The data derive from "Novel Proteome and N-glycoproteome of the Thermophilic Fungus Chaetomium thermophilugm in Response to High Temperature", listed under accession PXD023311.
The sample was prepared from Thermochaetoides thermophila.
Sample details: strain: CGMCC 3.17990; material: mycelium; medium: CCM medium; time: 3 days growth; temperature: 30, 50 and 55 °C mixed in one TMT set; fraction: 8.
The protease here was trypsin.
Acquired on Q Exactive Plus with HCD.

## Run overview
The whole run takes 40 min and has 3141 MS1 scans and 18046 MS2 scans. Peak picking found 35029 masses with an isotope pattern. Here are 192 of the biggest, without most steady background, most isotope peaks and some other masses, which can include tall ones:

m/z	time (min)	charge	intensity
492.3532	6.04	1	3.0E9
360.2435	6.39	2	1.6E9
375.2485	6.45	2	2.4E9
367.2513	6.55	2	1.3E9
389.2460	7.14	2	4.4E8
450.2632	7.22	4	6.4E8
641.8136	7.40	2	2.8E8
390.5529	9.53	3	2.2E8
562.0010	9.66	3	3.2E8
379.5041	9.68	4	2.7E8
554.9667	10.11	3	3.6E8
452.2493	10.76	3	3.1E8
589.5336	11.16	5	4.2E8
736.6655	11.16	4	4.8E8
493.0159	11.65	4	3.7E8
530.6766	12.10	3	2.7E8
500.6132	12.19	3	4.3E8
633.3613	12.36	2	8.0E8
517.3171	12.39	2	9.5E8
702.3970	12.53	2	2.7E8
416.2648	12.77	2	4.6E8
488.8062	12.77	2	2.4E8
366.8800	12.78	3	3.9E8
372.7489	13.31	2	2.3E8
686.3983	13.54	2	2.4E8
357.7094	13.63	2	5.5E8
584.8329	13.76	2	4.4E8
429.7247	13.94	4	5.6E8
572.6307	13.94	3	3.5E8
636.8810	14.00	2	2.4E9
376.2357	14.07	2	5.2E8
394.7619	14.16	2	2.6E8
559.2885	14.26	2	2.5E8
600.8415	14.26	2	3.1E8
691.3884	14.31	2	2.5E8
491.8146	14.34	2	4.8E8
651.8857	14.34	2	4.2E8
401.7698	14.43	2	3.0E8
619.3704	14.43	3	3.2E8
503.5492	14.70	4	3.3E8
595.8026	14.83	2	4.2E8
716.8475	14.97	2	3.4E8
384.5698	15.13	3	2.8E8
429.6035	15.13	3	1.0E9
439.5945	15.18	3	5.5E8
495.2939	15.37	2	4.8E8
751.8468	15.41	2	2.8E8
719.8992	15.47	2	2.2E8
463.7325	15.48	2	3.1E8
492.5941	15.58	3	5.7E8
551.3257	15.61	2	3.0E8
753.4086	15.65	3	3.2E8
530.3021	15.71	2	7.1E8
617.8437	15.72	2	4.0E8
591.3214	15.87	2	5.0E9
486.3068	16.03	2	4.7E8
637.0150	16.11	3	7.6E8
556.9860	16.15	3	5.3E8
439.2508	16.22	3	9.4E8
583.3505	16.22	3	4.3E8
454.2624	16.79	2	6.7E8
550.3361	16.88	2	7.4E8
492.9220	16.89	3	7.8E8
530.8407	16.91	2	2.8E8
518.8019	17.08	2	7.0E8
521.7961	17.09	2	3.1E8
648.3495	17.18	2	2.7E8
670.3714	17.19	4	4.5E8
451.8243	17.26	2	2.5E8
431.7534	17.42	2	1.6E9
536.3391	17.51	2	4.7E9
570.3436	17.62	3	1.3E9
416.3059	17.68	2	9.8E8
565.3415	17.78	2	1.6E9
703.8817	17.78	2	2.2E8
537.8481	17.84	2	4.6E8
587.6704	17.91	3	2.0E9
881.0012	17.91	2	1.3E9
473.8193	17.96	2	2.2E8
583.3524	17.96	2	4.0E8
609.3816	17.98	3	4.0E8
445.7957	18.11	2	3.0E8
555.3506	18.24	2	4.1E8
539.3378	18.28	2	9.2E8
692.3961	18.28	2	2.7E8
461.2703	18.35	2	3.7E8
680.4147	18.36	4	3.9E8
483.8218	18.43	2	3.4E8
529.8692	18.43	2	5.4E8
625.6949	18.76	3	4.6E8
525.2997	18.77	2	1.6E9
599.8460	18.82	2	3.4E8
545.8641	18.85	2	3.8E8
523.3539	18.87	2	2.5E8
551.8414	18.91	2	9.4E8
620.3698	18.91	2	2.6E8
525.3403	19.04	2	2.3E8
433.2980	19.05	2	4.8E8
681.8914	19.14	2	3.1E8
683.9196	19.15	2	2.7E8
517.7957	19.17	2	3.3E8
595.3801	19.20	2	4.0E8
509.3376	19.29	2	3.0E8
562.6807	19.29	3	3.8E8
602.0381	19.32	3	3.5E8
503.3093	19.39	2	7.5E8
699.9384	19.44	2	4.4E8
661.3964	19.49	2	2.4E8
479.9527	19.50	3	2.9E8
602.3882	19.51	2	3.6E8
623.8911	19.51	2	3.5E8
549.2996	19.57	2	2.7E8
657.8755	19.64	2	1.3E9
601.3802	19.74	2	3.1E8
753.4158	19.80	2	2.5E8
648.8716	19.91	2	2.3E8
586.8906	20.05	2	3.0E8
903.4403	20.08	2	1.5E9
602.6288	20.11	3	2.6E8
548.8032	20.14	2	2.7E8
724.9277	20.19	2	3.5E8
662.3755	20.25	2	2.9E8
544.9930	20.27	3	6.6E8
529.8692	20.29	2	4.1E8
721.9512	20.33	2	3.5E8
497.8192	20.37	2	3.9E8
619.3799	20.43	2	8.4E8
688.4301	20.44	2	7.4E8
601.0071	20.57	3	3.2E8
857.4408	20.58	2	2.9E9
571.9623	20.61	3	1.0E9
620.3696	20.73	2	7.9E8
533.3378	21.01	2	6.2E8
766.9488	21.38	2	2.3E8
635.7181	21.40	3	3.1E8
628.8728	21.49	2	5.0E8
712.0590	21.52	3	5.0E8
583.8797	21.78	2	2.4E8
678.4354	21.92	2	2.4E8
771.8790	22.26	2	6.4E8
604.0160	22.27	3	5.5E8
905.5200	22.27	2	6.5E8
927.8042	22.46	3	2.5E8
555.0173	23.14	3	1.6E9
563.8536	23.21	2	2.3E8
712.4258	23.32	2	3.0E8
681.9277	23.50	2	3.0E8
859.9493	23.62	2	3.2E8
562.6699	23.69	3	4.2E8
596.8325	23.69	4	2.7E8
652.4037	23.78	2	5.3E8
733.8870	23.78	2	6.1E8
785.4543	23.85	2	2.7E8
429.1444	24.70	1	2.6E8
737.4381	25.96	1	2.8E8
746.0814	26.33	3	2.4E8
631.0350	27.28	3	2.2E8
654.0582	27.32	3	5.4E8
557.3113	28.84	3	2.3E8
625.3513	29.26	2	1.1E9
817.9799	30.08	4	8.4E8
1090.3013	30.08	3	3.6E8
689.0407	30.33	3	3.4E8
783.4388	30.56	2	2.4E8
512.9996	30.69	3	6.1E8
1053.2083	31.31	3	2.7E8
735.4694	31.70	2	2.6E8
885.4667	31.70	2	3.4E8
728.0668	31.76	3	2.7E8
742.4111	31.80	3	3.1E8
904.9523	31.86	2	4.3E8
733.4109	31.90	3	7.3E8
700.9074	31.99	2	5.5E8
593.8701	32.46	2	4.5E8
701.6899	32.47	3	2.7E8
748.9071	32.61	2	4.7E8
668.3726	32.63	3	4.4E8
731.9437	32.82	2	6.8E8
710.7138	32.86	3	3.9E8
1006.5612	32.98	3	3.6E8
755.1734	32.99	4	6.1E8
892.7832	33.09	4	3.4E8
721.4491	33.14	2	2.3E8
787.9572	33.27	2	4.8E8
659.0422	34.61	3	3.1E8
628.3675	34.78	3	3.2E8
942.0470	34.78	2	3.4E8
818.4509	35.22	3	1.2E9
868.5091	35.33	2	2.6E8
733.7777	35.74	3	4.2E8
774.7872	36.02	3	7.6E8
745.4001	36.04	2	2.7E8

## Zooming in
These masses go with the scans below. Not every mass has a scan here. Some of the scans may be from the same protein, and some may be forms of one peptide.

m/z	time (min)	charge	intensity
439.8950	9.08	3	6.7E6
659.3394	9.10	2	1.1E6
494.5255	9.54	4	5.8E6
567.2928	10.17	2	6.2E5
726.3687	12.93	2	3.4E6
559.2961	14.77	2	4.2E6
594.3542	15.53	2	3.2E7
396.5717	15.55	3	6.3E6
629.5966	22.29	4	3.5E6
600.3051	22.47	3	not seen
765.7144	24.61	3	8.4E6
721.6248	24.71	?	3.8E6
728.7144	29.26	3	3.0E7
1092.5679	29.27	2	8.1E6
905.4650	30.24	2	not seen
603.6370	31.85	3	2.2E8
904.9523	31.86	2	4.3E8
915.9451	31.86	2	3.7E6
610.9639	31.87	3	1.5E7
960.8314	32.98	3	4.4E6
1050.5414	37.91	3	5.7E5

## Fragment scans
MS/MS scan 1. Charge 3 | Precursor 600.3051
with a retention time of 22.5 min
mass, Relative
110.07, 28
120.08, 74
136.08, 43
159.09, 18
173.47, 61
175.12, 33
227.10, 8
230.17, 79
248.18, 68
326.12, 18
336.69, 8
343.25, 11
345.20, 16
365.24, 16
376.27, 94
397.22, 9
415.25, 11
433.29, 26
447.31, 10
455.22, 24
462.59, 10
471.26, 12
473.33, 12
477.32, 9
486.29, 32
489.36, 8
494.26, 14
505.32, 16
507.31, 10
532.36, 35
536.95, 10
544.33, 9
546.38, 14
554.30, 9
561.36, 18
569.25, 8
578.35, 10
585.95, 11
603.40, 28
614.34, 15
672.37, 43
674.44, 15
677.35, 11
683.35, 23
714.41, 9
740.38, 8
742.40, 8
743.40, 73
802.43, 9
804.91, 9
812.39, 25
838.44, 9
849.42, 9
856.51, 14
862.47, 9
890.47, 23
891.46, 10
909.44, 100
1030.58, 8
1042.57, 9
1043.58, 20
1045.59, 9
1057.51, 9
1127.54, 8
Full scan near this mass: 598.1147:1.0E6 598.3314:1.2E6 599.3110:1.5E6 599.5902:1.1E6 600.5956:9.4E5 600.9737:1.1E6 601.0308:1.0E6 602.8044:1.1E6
Matched peaks:
y1+: 175.12
y4+: 554.30
y5+: 683.35
y6+: 812.39
y7+: 909.44
y7++: 455.22
y9+: 1127.54
b2+: 415.25
b3+: 486.29
b4+: 672.37
b5+: 743.40
b6+: 890.47
a6+: 862.47
imm H: 110.07
imm F: 120.08
imm W: 159.09
whole tag: 230.17
Sequence: (+229.16)-GQAWAFPEEEIHR
Est. probability: 99%
Protein: BHLH domain-containing protein (CTHT_0009000, G0S073, Chaetomium thermophilum)

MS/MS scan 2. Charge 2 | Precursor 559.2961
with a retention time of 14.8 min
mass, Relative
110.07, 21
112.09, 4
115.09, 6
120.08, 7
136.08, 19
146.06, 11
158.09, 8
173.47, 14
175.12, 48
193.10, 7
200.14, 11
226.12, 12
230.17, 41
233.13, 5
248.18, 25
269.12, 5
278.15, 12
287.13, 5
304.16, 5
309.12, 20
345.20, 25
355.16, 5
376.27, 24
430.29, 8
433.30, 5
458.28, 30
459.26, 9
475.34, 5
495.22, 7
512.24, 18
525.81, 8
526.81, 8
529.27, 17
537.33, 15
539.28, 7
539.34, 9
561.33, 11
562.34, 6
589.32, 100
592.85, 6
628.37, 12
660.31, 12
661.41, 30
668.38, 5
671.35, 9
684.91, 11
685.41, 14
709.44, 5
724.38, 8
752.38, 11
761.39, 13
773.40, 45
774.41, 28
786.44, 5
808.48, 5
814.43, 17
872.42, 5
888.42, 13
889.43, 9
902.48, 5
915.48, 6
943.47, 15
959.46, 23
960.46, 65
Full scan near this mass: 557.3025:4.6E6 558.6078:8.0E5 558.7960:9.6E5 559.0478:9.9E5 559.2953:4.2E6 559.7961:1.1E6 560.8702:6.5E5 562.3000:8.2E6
Matched peaks:
y1+: 175.12
y2+: 304.16
y4+: 529.27
y5+: 660.31
y6+: 773.40
b1+: 345.20
b2+: 458.28
b3+: 589.32
b5+: 814.43
b6+: 943.47
y1-NH3+: 158.09
y2-NH3+: 287.13
y4-NH3+: 512.24
a2+: 430.29
a3+: 561.33
a5+: 786.44
a6+: 915.48
int. PQE: 355.16
imm R-NH3: 112.09
whole tag: 230.17
Sequence: (+229.16)-DLMPQER
Est. probability: 98%
Protein: BHLH domain-containing protein (CTHT_0009000, G0S073, Chaetomium thermophilum)

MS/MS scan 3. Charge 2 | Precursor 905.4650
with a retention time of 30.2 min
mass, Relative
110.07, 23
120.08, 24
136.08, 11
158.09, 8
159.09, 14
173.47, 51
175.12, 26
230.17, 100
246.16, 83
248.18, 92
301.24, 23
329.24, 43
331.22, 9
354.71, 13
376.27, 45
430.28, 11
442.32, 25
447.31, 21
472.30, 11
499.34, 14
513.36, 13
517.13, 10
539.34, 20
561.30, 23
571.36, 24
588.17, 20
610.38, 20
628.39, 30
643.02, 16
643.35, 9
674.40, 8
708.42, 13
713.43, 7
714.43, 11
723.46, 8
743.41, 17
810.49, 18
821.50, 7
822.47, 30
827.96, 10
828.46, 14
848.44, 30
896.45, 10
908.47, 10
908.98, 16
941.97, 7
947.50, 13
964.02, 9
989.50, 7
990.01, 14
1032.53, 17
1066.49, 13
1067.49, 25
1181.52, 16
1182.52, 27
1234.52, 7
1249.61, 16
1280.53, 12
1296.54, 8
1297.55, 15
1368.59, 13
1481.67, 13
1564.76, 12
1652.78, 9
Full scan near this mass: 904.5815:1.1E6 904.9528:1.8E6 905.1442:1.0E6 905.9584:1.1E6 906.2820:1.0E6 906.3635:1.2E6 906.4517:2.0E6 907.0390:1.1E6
Matched peaks:
y1+: 175.12
y2+: 246.16
y5+: 561.30
y9+: 1066.49
y10+: 1181.52
y11+: 1296.54
b1+: 329.24
b2+: 442.32
b3+: 513.36
b4+: 628.39
b5+: 743.41
b7+: 947.50
y1-NH3+: 158.09
b4-H2O+: 610.38
a1+: 301.24
precursor-NH3++: 896.45
imm F: 120.08
imm W: 159.09
whole tag: 230.17
y9+ 13C: 1067.49
y10+ 13C: 1182.52
y11+ 13C: 1297.55
Sequence: (+229.16)-VLADDFGWDVTDAR at M+1
Est. probability: 90%
Protein: Elongation factor 2 (CTHT_0033570, G0S5T7, Chaetomium thermophilum)

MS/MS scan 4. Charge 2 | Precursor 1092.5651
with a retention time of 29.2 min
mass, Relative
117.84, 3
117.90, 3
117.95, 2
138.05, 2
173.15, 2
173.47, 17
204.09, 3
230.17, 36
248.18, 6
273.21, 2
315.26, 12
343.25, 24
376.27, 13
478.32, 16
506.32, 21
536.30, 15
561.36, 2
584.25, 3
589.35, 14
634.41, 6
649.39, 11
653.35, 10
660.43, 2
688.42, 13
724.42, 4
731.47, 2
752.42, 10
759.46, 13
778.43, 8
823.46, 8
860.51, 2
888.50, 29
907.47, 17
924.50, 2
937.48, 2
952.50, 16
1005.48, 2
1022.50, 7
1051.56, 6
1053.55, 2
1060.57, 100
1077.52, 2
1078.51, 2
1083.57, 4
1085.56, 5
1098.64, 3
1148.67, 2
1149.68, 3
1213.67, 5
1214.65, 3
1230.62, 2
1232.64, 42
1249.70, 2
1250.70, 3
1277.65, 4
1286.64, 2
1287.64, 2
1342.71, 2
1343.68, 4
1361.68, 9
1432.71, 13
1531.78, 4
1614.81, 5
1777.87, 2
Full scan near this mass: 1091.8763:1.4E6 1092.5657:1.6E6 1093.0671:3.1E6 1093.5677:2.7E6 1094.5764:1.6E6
Matched peaks:
y1+: 376.27
y2+: 536.30
y3+: 649.39
y4+: 778.43
y5+: 907.47
y6+: 1022.50
y8+: 1232.64
y9+: 1361.68
y10+: 1432.71
y11+: 1531.78
b1+: 343.25
b2+: 506.32
b3+: 653.35
b4+: 752.42
b5+: 823.46
b6+: 952.50
b9+: 1277.65
y6-NH3+: 1005.48
y12-CH4SO+: 1614.81
y13-CH4SO+: 1777.87
b3-CH4SO+: 589.35
b4-CH4SO+: 688.42
b5-CH4SO+: 759.46
b6-CH4SO+: 888.50
b8-CH4SO+: 1098.64
b9-CH4SO+: 1213.67
b10-CH4SO+: 1342.71
a1+: 315.26
a2+: 478.32
a4+: 724.42
a6+: 924.50
precursor-CH4SO++: 1060.57
precursor-H2O++: 1083.57
int. PLDEE: 584.25
whole tag: 230.17
Sequence: (+229.16)-LYM(+15.99)VAEPLDEELC(+57.02)K(+229.16)
Est. probability: 99%
Protein: Elongation factor 2 (CTHT_0033570, G0S5T7, Chaetomium thermophilum)

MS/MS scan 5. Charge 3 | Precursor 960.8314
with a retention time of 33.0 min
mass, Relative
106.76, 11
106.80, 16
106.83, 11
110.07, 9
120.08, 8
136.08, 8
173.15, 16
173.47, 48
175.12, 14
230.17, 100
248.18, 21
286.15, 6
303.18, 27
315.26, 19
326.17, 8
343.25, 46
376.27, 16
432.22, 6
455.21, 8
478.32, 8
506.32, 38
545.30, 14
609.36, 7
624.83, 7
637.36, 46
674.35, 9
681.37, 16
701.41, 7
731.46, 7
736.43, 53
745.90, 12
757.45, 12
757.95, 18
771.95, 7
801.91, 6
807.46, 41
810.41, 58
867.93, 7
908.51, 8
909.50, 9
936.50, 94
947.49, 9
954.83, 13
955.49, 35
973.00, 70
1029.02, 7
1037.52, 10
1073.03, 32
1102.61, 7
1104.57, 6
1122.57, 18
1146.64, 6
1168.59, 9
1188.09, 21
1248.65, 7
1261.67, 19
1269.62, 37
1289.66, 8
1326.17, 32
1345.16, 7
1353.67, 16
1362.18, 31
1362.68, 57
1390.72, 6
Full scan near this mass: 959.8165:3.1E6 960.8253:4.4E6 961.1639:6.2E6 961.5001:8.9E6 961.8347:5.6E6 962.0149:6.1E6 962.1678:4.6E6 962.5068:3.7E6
Matched peaks:
y1+: 175.12
y3+: 303.18
y4+: 432.22
y5+: 545.30
y8+: 1248.65
y8++: 624.83
y9++: 681.37
y10++: 745.90
y11++: 810.41
y12++: 867.93
y14++: 973.00
y15++: 1037.52
y16++: 1073.03
y17++: 1122.57
y18++: 1188.09
y19++: 1269.62
b1+: 343.25
b2+: 506.32
b3+: 637.36
b4+: 736.43
b5+: 807.46
b6+: 936.50
b8+: 1146.64
b9+: 1261.67
b10+: 1390.72
b15++: 1168.59
b17++: 1289.66
y3-NH3+: 286.15
a1+: 315.26
a2+: 478.32
a3+: 609.36
a6+: 908.51
precursor-H2O+++: 954.83
int. PLD: 326.17
int. EPLD: 455.21
imm Y: 136.08
whole tag: 230.17
Sequence: (+229.16)-LYMVAEPLDEELC(+57.02)K(+229.16)E(+57.02)IEAGR
Est. probability: 85%
Protein: Elongation factor 2 (CTHT_0033570, G0S5T7, Chaetomium thermophilum)

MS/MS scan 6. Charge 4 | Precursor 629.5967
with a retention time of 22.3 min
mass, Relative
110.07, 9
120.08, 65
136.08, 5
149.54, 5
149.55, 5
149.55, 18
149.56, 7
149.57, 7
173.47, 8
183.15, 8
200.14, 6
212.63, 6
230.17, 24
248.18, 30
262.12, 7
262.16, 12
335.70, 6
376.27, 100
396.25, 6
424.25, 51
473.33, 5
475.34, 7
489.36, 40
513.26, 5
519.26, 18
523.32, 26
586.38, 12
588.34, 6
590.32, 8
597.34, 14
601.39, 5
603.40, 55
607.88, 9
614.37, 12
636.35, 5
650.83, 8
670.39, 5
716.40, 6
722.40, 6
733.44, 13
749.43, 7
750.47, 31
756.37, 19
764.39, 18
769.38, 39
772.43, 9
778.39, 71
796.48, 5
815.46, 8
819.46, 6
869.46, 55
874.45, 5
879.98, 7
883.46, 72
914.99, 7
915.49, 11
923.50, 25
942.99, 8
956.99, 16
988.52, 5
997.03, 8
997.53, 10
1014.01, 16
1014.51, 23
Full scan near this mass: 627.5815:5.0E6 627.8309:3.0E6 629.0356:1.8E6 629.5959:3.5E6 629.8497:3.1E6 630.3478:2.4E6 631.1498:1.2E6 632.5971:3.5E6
Matched peaks:
y1+: 376.27
y2+: 489.36
y3+: 603.40
y4+: 750.47
y12++: 815.46
y13++: 879.98
y14++: 923.50
y15++: 997.03
b2+: 424.25
b2++: 212.63
b3+: 523.32
b3++: 262.16
b4+: 670.39
b4++: 335.70
b9++: 650.83
b12++: 778.39
b12+++: 519.26
b14++: 883.46
b15++: 956.99
b16++: 1014.01
y3-NH3+: 586.38
y4-NH3+: 733.44
y14-NH3++: 914.99
y15-NH3++: 988.52
b12-H2O++: 769.38
b14-H2O++: 874.45
a2+: 396.25
int. FN: 262.12
imm H: 110.07
imm F: 120.08
whole tag: 230.17
y14-NH3++ 13C: 915.49
y15++ 13C: 997.53
b16++ 13C: 1014.51
Sequence: (+229.16)-GHVFSEEQ(+0.98)RPGTPLFNIK(+229.16)
Est. probability: 95%
Protein: Elongation factor 2 (CTHT_0033570, G0S5T7, Chaetomium thermophilum)

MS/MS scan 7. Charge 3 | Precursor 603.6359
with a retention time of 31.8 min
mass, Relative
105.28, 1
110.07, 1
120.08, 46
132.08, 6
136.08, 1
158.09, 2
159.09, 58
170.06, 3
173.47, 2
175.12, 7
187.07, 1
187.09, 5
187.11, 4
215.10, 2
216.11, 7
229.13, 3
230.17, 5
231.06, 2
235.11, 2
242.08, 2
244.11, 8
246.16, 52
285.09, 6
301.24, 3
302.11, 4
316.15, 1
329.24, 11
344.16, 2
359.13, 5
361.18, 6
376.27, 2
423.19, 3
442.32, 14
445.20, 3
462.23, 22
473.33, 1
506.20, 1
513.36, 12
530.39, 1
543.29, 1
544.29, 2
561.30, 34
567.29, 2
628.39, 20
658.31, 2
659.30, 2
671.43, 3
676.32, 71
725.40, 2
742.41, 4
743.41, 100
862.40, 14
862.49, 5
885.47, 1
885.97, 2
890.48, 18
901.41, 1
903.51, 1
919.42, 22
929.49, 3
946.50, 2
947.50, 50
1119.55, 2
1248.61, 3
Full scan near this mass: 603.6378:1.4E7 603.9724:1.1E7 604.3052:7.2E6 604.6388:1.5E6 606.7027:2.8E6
Matched peaks:
y1+: 175.12
y2+: 246.16
y3+: 361.18
y4+: 462.23
y5+: 561.30
y6+: 676.32
y7+: 862.40
y8+: 919.42
b1+: 329.24
b2+: 442.32
b3+: 513.36
b4+: 628.39
b5+: 743.41
b6+: 890.48
b7+: 947.50
b9+: 1248.61
y1-NH3+: 158.09
y2-NH3+: 229.13
y3-NH3+: 344.16
y4-NH3+: 445.20
y5-H2O+: 543.29
y6-H2O+: 658.31
y6-NH3+: 659.30
y7-NH3++: 423.19
y8-H2O+: 901.41
b5-H2O+: 725.40
b7-H2O+: 929.49
a1+: 301.24
a6+: 862.49
int. AD: 187.07
int. DV-CO: 187.11
int. DV: 215.10
int. GW-CO: 216.11
int. DD: 231.06
int. GW: 244.11
int. WD: 302.11
int. DVT: 316.15
int. GWD: 359.13
int. DFGW: 506.20
imm F: 120.08
imm W: 159.09
whole tag: 230.17
Sequence: (+229.16)-VLADDFGWDVTDAR
Est. probability: 99%
Protein: Elongation factor 2 (CTHT_0033570, G0S5T7, Chaetomium thermophilum)

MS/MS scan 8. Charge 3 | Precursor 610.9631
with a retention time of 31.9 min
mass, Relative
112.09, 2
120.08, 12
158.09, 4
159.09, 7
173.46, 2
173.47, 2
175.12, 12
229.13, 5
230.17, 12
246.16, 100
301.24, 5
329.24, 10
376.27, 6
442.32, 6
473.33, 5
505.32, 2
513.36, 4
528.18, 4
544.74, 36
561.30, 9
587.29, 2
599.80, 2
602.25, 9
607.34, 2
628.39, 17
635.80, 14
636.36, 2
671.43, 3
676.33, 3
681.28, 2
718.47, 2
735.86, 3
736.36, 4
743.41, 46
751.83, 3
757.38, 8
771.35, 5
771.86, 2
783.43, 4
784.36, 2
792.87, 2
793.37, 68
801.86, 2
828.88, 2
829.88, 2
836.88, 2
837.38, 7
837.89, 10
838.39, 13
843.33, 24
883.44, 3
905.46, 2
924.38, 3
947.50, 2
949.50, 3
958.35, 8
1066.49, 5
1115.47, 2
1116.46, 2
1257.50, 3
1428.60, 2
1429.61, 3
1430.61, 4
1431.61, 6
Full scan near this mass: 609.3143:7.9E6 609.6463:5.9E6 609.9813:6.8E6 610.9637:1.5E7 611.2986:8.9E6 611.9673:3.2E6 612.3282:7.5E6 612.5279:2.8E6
Against scan 7, the neutral mass is about 21.98 Da heavier. Recurring here: scan 7's b2+, b3+, b4+, b5+, b7+, y1+, y2+ and y5+.
Matched peaks:
y1+: 175.12
y2+: 246.16
y5+: 561.30
y9++: 544.74
y10++: 602.25
y13++: 751.83
b1+: 329.24
b2+: 442.32
b3+: 513.36
b4+: 628.39
b5+: 743.41
b7+: 947.50
y1-NH3+: 158.09
y2-NH3+: 229.13
y6-NH3+: 681.28
y8-NH3+: 924.38
a1+: 301.24
int. FGWD(+21.98): 528.18
imm R-NH3: 112.09
imm F: 120.08
imm W: 159.09
whole tag: 230.17
Sequence: (+229.16)-VLADDFGWDVTDAR with a sodium ion in place of a proton (+21.982 Da) (unlocalised)
Est. probability: 90%
Protein: Elongation factor 2 (CTHT_0033570, G0S5T7, Chaetomium thermophilum)

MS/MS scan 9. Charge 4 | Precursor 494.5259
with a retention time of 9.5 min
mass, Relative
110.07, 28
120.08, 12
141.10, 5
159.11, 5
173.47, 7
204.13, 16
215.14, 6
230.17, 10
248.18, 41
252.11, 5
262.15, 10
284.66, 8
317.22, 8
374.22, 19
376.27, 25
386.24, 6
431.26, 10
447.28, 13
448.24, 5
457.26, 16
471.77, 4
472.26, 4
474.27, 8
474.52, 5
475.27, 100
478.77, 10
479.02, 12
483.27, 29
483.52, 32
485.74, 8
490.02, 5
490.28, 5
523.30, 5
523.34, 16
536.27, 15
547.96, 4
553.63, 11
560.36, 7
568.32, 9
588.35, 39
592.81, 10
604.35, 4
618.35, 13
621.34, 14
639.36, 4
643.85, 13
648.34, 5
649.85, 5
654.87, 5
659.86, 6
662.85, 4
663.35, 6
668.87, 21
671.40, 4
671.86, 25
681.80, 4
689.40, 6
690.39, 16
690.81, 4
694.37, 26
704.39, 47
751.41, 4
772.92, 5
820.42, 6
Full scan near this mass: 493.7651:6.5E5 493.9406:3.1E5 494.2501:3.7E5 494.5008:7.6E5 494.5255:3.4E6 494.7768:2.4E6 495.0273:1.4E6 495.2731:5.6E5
Matched peaks:
y1+: 376.27
y9++: 643.85
y10++: 694.37
y13+++: 553.63
b2+: 374.22
b3+: 475.27
b4+: 588.35
b5+: 689.40
b3-H2O+: 457.26
b5-H2O+: 671.40
a3+: 447.28
a4+: 560.36
precursor-H2O++++: 490.02
imm H: 110.07
whole tag: 230.17
precursor-H2O++++ 13C: 490.28
Sequence: (+229.16)-SGTLTTSETAH(+57.02)NLK(+229.16)
Est. probability: 35%
Close rivals: (+229.16)-SGTLTTSE(+57.02)TAHNLK(+229.16) (prob. 5%)
Positional isomers that this scan does not fully resolve.
Protein: Elongation factor 2 (CTHT_0033570, G0S5T7, Chaetomium thermophilum), if the peptide is right

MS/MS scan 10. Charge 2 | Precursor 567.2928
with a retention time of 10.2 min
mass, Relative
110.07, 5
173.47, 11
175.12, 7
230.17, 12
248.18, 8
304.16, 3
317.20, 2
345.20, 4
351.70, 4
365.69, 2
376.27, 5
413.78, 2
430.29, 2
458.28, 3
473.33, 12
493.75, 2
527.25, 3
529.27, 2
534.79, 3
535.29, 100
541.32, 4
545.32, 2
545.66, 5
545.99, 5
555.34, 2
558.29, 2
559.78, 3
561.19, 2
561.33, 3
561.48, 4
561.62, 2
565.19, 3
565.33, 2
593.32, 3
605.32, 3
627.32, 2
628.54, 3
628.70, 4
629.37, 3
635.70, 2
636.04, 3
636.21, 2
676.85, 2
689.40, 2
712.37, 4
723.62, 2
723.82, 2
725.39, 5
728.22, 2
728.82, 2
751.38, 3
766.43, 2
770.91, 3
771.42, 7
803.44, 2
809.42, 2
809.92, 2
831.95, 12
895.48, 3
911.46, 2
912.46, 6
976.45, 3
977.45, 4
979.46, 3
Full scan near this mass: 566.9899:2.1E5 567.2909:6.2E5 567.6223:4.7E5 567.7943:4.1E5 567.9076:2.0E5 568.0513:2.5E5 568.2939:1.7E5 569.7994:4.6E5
Relative to scan 2, the neutral mass is about 15.99 Da heavier. The peaks in common include that scan's b1+, b2+, y1+, y2+ and y4+. Moved by the same mass: that scan's b3+ to 605.32.
Matched peaks:
y1+: 175.12
y2+: 304.16
y4+: 529.27
b1+: 345.20
b2+: 458.28
b3+: 605.32
y6-CH4SO+: 725.39
b3-CH4SO+: 541.32
b5-CH4SO+: 766.43
a1+: 317.20
a2+: 430.29
precursor-CH4SO++: 535.29
precursor-H2O++: 558.29
whole tag: 230.17
Sequence: (+229.16)-DLM(+15.99)PQER
Est. probability: 90%
Protein: BHLH domain-containing protein (CTHT_0009000, G0S073, Chaetomium thermophilum)

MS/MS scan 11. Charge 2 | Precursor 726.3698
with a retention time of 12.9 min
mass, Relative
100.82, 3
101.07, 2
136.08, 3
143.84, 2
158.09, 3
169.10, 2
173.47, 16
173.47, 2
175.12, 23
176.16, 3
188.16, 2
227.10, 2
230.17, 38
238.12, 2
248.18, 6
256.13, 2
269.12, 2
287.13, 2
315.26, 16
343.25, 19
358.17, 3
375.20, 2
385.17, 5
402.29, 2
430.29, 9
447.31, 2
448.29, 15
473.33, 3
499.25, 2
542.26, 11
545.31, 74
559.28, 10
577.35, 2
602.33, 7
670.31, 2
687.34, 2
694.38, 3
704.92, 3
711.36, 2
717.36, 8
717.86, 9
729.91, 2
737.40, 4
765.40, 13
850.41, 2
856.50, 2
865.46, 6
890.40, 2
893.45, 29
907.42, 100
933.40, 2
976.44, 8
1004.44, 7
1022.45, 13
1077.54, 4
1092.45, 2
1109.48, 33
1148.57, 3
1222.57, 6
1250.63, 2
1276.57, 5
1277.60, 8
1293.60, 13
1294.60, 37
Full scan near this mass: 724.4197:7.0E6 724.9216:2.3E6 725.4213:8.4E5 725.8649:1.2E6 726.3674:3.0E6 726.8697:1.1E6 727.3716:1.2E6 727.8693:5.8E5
Matched peaks:
y1+: 175.12
y3+: 375.20
y5+: 559.28
y6+: 687.34
y7+: 850.41
y8+: 907.42
y9+: 1022.45
y10+: 1109.48
b1+: 343.25
b2+: 430.29
b3+: 545.31
b4+: 602.33
b5+: 765.40
b6+: 893.45
b8+: 1077.54
b9+: 1148.57
y1-NH3+: 158.09
y2-NH3+: 287.13
y3-NH3+: 358.17
y5-NH3+: 542.26
y6-NH3+: 670.31
y8-NH3+: 890.40
y9-H2O+: 1004.44
y10-NH3+: 1092.45
a1+: 315.26
a2+: 402.29
a5+: 737.40
a6+: 865.46
precursor-H2O++: 717.36
precursor-NH3++: 717.86
int. PSA-H2O: 238.12
int. PSA: 256.13
int. PSAE: 385.17
imm Q: 101.07
imm Y: 136.08
whole tag: 230.17
Sequence: (+229.16)-ISN(+0.98)GYQPSAER
Est. probability: 99%
Protein: BHLH domain-containing protein (CTHT_0009000, G0S073, Chaetomium thermophilum)

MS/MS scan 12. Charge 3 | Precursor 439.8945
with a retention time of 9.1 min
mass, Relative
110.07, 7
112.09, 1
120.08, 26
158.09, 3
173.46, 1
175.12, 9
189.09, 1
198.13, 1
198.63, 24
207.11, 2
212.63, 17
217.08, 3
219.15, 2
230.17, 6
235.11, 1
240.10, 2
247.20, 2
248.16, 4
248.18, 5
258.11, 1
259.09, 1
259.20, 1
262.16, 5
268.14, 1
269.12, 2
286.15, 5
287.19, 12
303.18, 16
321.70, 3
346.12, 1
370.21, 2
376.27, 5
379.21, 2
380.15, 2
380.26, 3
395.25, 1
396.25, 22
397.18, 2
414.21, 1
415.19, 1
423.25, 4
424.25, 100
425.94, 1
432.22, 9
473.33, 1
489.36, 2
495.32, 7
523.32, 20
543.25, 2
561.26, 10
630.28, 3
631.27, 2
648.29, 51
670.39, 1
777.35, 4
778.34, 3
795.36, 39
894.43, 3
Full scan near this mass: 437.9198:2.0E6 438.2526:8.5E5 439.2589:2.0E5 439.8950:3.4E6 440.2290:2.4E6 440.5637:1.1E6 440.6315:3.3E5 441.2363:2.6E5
Against scan 6, this peptide measures about 1197.70 Da lighter. Recurring here: scan 6's b2+, b2++, b3+, b3++ and b4+.
Matched peaks:
y1+: 175.12
y2+: 303.18
y3+: 432.22
y4+: 561.26
y5+: 648.29
y6+: 795.36
y7+: 894.43
b1+: 287.19
b2+: 424.25
b2++: 212.63
b3+: 523.32
b3++: 262.16
b4+: 670.39
b5++: 379.21
y1-NH3+: 158.09
y2-NH3+: 286.15
y3-H2O+: 414.21
y3-NH3+: 415.19
y4-H2O+: 543.25
y5-H2O+: 630.28
y5-NH3+: 631.27
y6-H2O+: 777.35
b5-H2O++: 370.21
a1+: 259.20
a2+: 396.25
a3+: 495.32
int. SE-CO: 189.09
int. FS-CO: 207.11
int. SE: 217.08
int. FS: 235.11
int. EQ-H2O: 240.10
int. EQ: 258.11
int. EE: 259.09
imm H: 110.07
imm R-NH3: 112.09
imm F: 120.08
whole tag: 230.17
Sequence: (+229.16)-GHVFSEEQR
Est. probability: 99%
Protein: Elongation factor 2 (CTHT_0033570, G0S5T7, Chaetomium thermophilum)

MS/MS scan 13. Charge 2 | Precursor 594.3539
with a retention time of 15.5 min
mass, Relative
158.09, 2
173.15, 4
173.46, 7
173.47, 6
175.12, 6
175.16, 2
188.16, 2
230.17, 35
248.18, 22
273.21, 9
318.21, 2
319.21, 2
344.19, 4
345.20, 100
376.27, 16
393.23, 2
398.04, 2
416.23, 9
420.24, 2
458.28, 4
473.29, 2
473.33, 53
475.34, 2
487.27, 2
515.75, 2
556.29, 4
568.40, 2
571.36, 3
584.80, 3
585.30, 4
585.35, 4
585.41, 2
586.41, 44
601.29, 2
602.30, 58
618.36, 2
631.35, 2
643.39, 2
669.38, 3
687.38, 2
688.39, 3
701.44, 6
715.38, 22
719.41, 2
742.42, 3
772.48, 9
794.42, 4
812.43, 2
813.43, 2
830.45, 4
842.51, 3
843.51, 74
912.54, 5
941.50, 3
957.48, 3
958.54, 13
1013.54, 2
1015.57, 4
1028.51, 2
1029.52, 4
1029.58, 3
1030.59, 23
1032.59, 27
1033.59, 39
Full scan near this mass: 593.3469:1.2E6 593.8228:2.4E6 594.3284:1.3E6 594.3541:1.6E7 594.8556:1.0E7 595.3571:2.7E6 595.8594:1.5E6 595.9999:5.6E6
Matched peaks:
y1+: 376.27
y2+: 473.33
y3+: 586.41
y4+: 701.44
y5+: 772.48
y6+: 843.51
b1+: 345.20
b2+: 416.23
b3+: 487.27
b4+: 602.30
b5+: 715.38
b6+: 812.43
y3-H2O+: 568.40
b6-H2O+: 794.42
a5+: 687.38
precursor-H2O++: 585.35
whole tag: 230.17
Sequence: (+229.16)-N(+0.98)AADLPK(+229.16)
Est. probability: 99%
Protein: Elongation factor 2 (CTHT_0033570, G0S5T7, Chaetomium thermophilum)

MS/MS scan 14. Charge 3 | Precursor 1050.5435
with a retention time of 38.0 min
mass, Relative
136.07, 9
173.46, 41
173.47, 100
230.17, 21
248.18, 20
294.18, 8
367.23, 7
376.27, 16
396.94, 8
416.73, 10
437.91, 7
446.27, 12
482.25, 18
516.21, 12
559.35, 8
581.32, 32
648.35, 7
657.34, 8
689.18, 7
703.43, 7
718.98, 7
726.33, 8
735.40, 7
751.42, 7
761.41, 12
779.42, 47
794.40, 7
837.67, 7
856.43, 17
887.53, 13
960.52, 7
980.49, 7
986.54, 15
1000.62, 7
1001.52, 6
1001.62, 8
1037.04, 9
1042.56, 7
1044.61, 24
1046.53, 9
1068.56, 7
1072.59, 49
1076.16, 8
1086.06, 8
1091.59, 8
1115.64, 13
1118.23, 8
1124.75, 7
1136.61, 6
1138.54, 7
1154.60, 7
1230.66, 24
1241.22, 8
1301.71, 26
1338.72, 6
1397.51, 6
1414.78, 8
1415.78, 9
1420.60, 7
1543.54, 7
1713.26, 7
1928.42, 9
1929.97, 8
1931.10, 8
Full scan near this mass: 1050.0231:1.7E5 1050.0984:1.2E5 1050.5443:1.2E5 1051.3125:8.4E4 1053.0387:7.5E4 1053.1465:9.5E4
Matched peaks:
y4+: 446.27
y5+: 559.35
y8+: 887.53
y9+: 1000.62
y10+: 1115.64
y11+: 1230.66
y12+: 1301.71
y13+: 1414.78
b1+: 367.23
b2+: 482.25
b3+: 581.32
b5+: 779.42
b8+: 1072.59
b13++: 794.40
b5-H2O+: 761.41
a8+: 1044.61
int. PPV: 294.18
int. PATMD: 516.21
whole tag: 230.17
y9+ 13C: 1001.62
y13+ 13C: 1415.78
Sequence: (+229.16)-HDVPTPPVPATMDM(+15.99)LADDLNTLLTGLR at M+1
Est. probability: 95%
Close rivals: (+229.16)-HDVPTPPVPATM(+15.99)DMLADDLNTLLTGLR at M+1 (prob. 5%)
Positional isomers that this scan does not fully resolve.
Protein: AB hydrolase-1 domain-containing protein (CTHT_0007740, G0RYS6, Chaetomium thermophilum)

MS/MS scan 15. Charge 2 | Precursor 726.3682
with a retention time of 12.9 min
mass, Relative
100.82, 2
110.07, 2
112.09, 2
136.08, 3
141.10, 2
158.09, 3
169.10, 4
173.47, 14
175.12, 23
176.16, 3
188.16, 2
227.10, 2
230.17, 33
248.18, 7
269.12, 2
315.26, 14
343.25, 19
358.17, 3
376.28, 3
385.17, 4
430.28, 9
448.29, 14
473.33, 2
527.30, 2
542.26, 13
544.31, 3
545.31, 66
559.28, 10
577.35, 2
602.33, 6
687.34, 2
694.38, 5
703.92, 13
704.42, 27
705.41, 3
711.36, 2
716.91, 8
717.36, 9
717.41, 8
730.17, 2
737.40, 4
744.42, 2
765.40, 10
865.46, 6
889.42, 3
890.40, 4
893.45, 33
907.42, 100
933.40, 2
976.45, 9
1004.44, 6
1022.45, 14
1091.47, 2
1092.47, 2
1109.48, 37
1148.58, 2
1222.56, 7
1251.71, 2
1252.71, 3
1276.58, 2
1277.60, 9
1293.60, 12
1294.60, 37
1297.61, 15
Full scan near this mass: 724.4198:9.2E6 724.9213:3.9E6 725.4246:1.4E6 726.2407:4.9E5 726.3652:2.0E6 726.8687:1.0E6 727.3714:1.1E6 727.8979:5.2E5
Same precursor as scan 11 and at about the same time. Recurring here: that scan's b6+, b9+, y1+, y5+, y6+, y8+, y9+ and y10+.
Matched peaks:
y1+: 175.12
y5+: 559.28
y6+: 687.34
y8+: 907.42
y9+: 1022.45
y10+: 1109.48
b1+: 343.25
b2+: 430.28
b3+: 545.31
b4+: 602.33
b5+: 765.40
b6+: 893.45
b9+: 1148.58
y1-NH3+: 158.09
y3-NH3+: 358.17
y5-NH3+: 542.26
y8-H2O+: 889.42
y8-NH3+: 890.40
y9-H2O+: 1004.44
y10-H2O+: 1091.47
b3-H2O+: 527.30
a1+: 315.26
a5+: 737.40
a6+: 865.46
precursor-H2O++: 717.36
int. PSAE: 385.17
imm R-NH3: 112.09
imm Y: 136.08
whole tag: 230.17
y10-H2O+ 13C: 1092.47
Sequence: (+229.16)-ISN(+0.98)GYQPSAER
Est. probability: 99%
Protein: BHLH domain-containing protein (CTHT_0009000, G0S073, Chaetomium thermophilum)

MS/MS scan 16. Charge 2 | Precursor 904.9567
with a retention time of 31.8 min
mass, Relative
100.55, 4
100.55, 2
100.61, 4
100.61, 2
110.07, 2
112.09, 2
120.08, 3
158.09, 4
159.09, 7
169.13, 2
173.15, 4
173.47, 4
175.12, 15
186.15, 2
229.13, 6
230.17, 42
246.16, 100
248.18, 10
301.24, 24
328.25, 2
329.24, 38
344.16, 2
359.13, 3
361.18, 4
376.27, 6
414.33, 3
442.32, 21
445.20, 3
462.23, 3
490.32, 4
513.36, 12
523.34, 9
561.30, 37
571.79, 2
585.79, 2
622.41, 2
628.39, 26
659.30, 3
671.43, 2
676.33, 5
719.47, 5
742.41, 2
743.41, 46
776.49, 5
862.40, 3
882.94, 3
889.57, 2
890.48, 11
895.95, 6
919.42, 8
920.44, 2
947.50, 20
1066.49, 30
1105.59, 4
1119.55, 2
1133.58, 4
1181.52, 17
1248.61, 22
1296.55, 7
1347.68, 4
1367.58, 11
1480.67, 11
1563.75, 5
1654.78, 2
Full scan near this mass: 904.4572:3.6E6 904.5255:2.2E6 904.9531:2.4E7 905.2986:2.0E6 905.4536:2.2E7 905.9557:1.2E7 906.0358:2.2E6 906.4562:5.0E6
Same neutral mass as scan 7, in a different charge state and at about the same time. Recurring here: scan 7's y1+, y2+, y3+, y4+, y5+, y6+, y7+ and y8+.
Matched peaks:
y1+: 175.12
y2+: 246.16
y3+: 361.18
y4+: 462.23
y5+: 561.30
y6+: 676.33
y7+: 862.40
y8+: 919.42
y9+: 1066.49
y10+: 1181.52
y11+: 1296.55
y12+: 1367.58
y13+: 1480.67
b1+: 329.24
b2+: 442.32
b3+: 513.36
b4+: 628.39
b5+: 743.41
b6+: 890.48
b7+: 947.50
b8+: 1133.58
b9+: 1248.61
b10+: 1347.68
b12+: 1563.75
y1-NH3+: 158.09
y2-NH3+: 229.13
y3-NH3+: 344.16
y4-NH3+: 445.20
y6-NH3+: 659.30
a1+: 301.24
a2+: 414.33
a8+: 1105.59
precursor-H2O++: 895.95
int. GWD: 359.13
imm R-NH3: 112.09
imm F: 120.08
imm W: 159.09
whole tag: 230.17
Sequence: (+229.16)-VLADDFGWDVTDAR
Est. probability: 99%
Protein: Elongation factor 2 (CTHT_0033570, G0S5T7, Chaetomium thermophilum)

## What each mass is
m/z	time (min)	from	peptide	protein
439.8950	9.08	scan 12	(+229.16)-GHVFSEEQR	Elongation factor 2 (G0S5T7)
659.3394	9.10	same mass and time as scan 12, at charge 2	(+229.16)-GHVFSEEQR	Elongation factor 2 (G0S5T7)
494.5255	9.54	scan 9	(+229.16)-SGTLTTSETAH(+57.02)NLK(+229.16) (only a guess)	Elongation factor 2 (G0S5T7), if the peptide is right
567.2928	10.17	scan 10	(+229.16)-DLM(+15.99)PQER	BHLH domain-containing protein (G0S073)
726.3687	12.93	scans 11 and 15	(+229.16)-ISN(+0.98)GYQPSAER	BHLH domain-containing protein (G0S073)
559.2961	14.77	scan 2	(+229.16)-DLMPQER	BHLH domain-containing protein (G0S073)
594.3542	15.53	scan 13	(+229.16)-N(+0.98)AADLPK(+229.16)	Elongation factor 2 (G0S5T7)
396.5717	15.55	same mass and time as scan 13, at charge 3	(+229.16)-N(+0.98)AADLPK(+229.16)	Elongation factor 2 (G0S5T7)
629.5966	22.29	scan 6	(+229.16)-GHVFSEEQ(+0.98)RPGTPLFNIK(+229.16)	Elongation factor 2 (G0S5T7)
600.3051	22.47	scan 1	(+229.16)-GQAWAFPEEEIHR	BHLH domain-containing protein (G0S073)
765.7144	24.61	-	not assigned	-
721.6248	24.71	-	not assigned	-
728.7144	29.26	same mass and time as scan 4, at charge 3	(+229.16)-LYM(+15.99)VAEPLDEELC(+57.02)K(+229.16)	Elongation factor 2 (G0S5T7)
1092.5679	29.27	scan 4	(+229.16)-LYM(+15.99)VAEPLDEELC(+57.02)K(+229.16)	Elongation factor 2 (G0S5T7)
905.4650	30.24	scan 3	(+229.16)-VLADDFGWDVTDAR at M+1	Elongation factor 2 (G0S5T7)
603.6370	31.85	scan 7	(+229.16)-VLADDFGWDVTDAR	Elongation factor 2 (G0S5T7)
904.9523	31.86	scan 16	(+229.16)-VLADDFGWDVTDAR	Elongation factor 2 (G0S5T7)
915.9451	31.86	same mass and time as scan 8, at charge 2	(+229.16)-VLADDFGWDVTDAR + a sodium ion in place of a proton (+21.982 Da) (site open)	Elongation factor 2 (G0S5T7)
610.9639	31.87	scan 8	(+229.16)-VLADDFGWDVTDAR + a sodium ion in place of a proton (+21.982 Da) (site open)	Elongation factor 2 (G0S5T7)
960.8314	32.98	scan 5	(+229.16)-LYMVAEPLDEELC(+57.02)K(+229.16)E(+57.02)IEAGR	Elongation factor 2 (G0S5T7)
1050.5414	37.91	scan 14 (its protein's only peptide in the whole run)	(+229.16)-HDVPTPPVPATMDM(+15.99)LADDLNTLLTGLR at M+1 (site uncertain)	AB hydrolase-1 domain-containing protein (G0RYS6) (rests on one peptide)

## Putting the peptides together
- Scans 1, 2, 10, 11 and 15: 3 peptides of BHLH domain-containing protein (CTHT_0009000, G0S073, Chaetomium thermophilum). These scans cover residues 140-150, 183-195 and 301-307 of its 430 residues.
- Scans 3, 4, 5, 6, 7, 8, 12, 13 and 16: 6 peptides of Elongation factor 2 (CTHT_0033570, G0S5T7, Chaetomium thermophilum). These scans cover residues 499-505, 588-607, 620-633 and 754-771 of its 845 residues. Scan 9 may belong here too.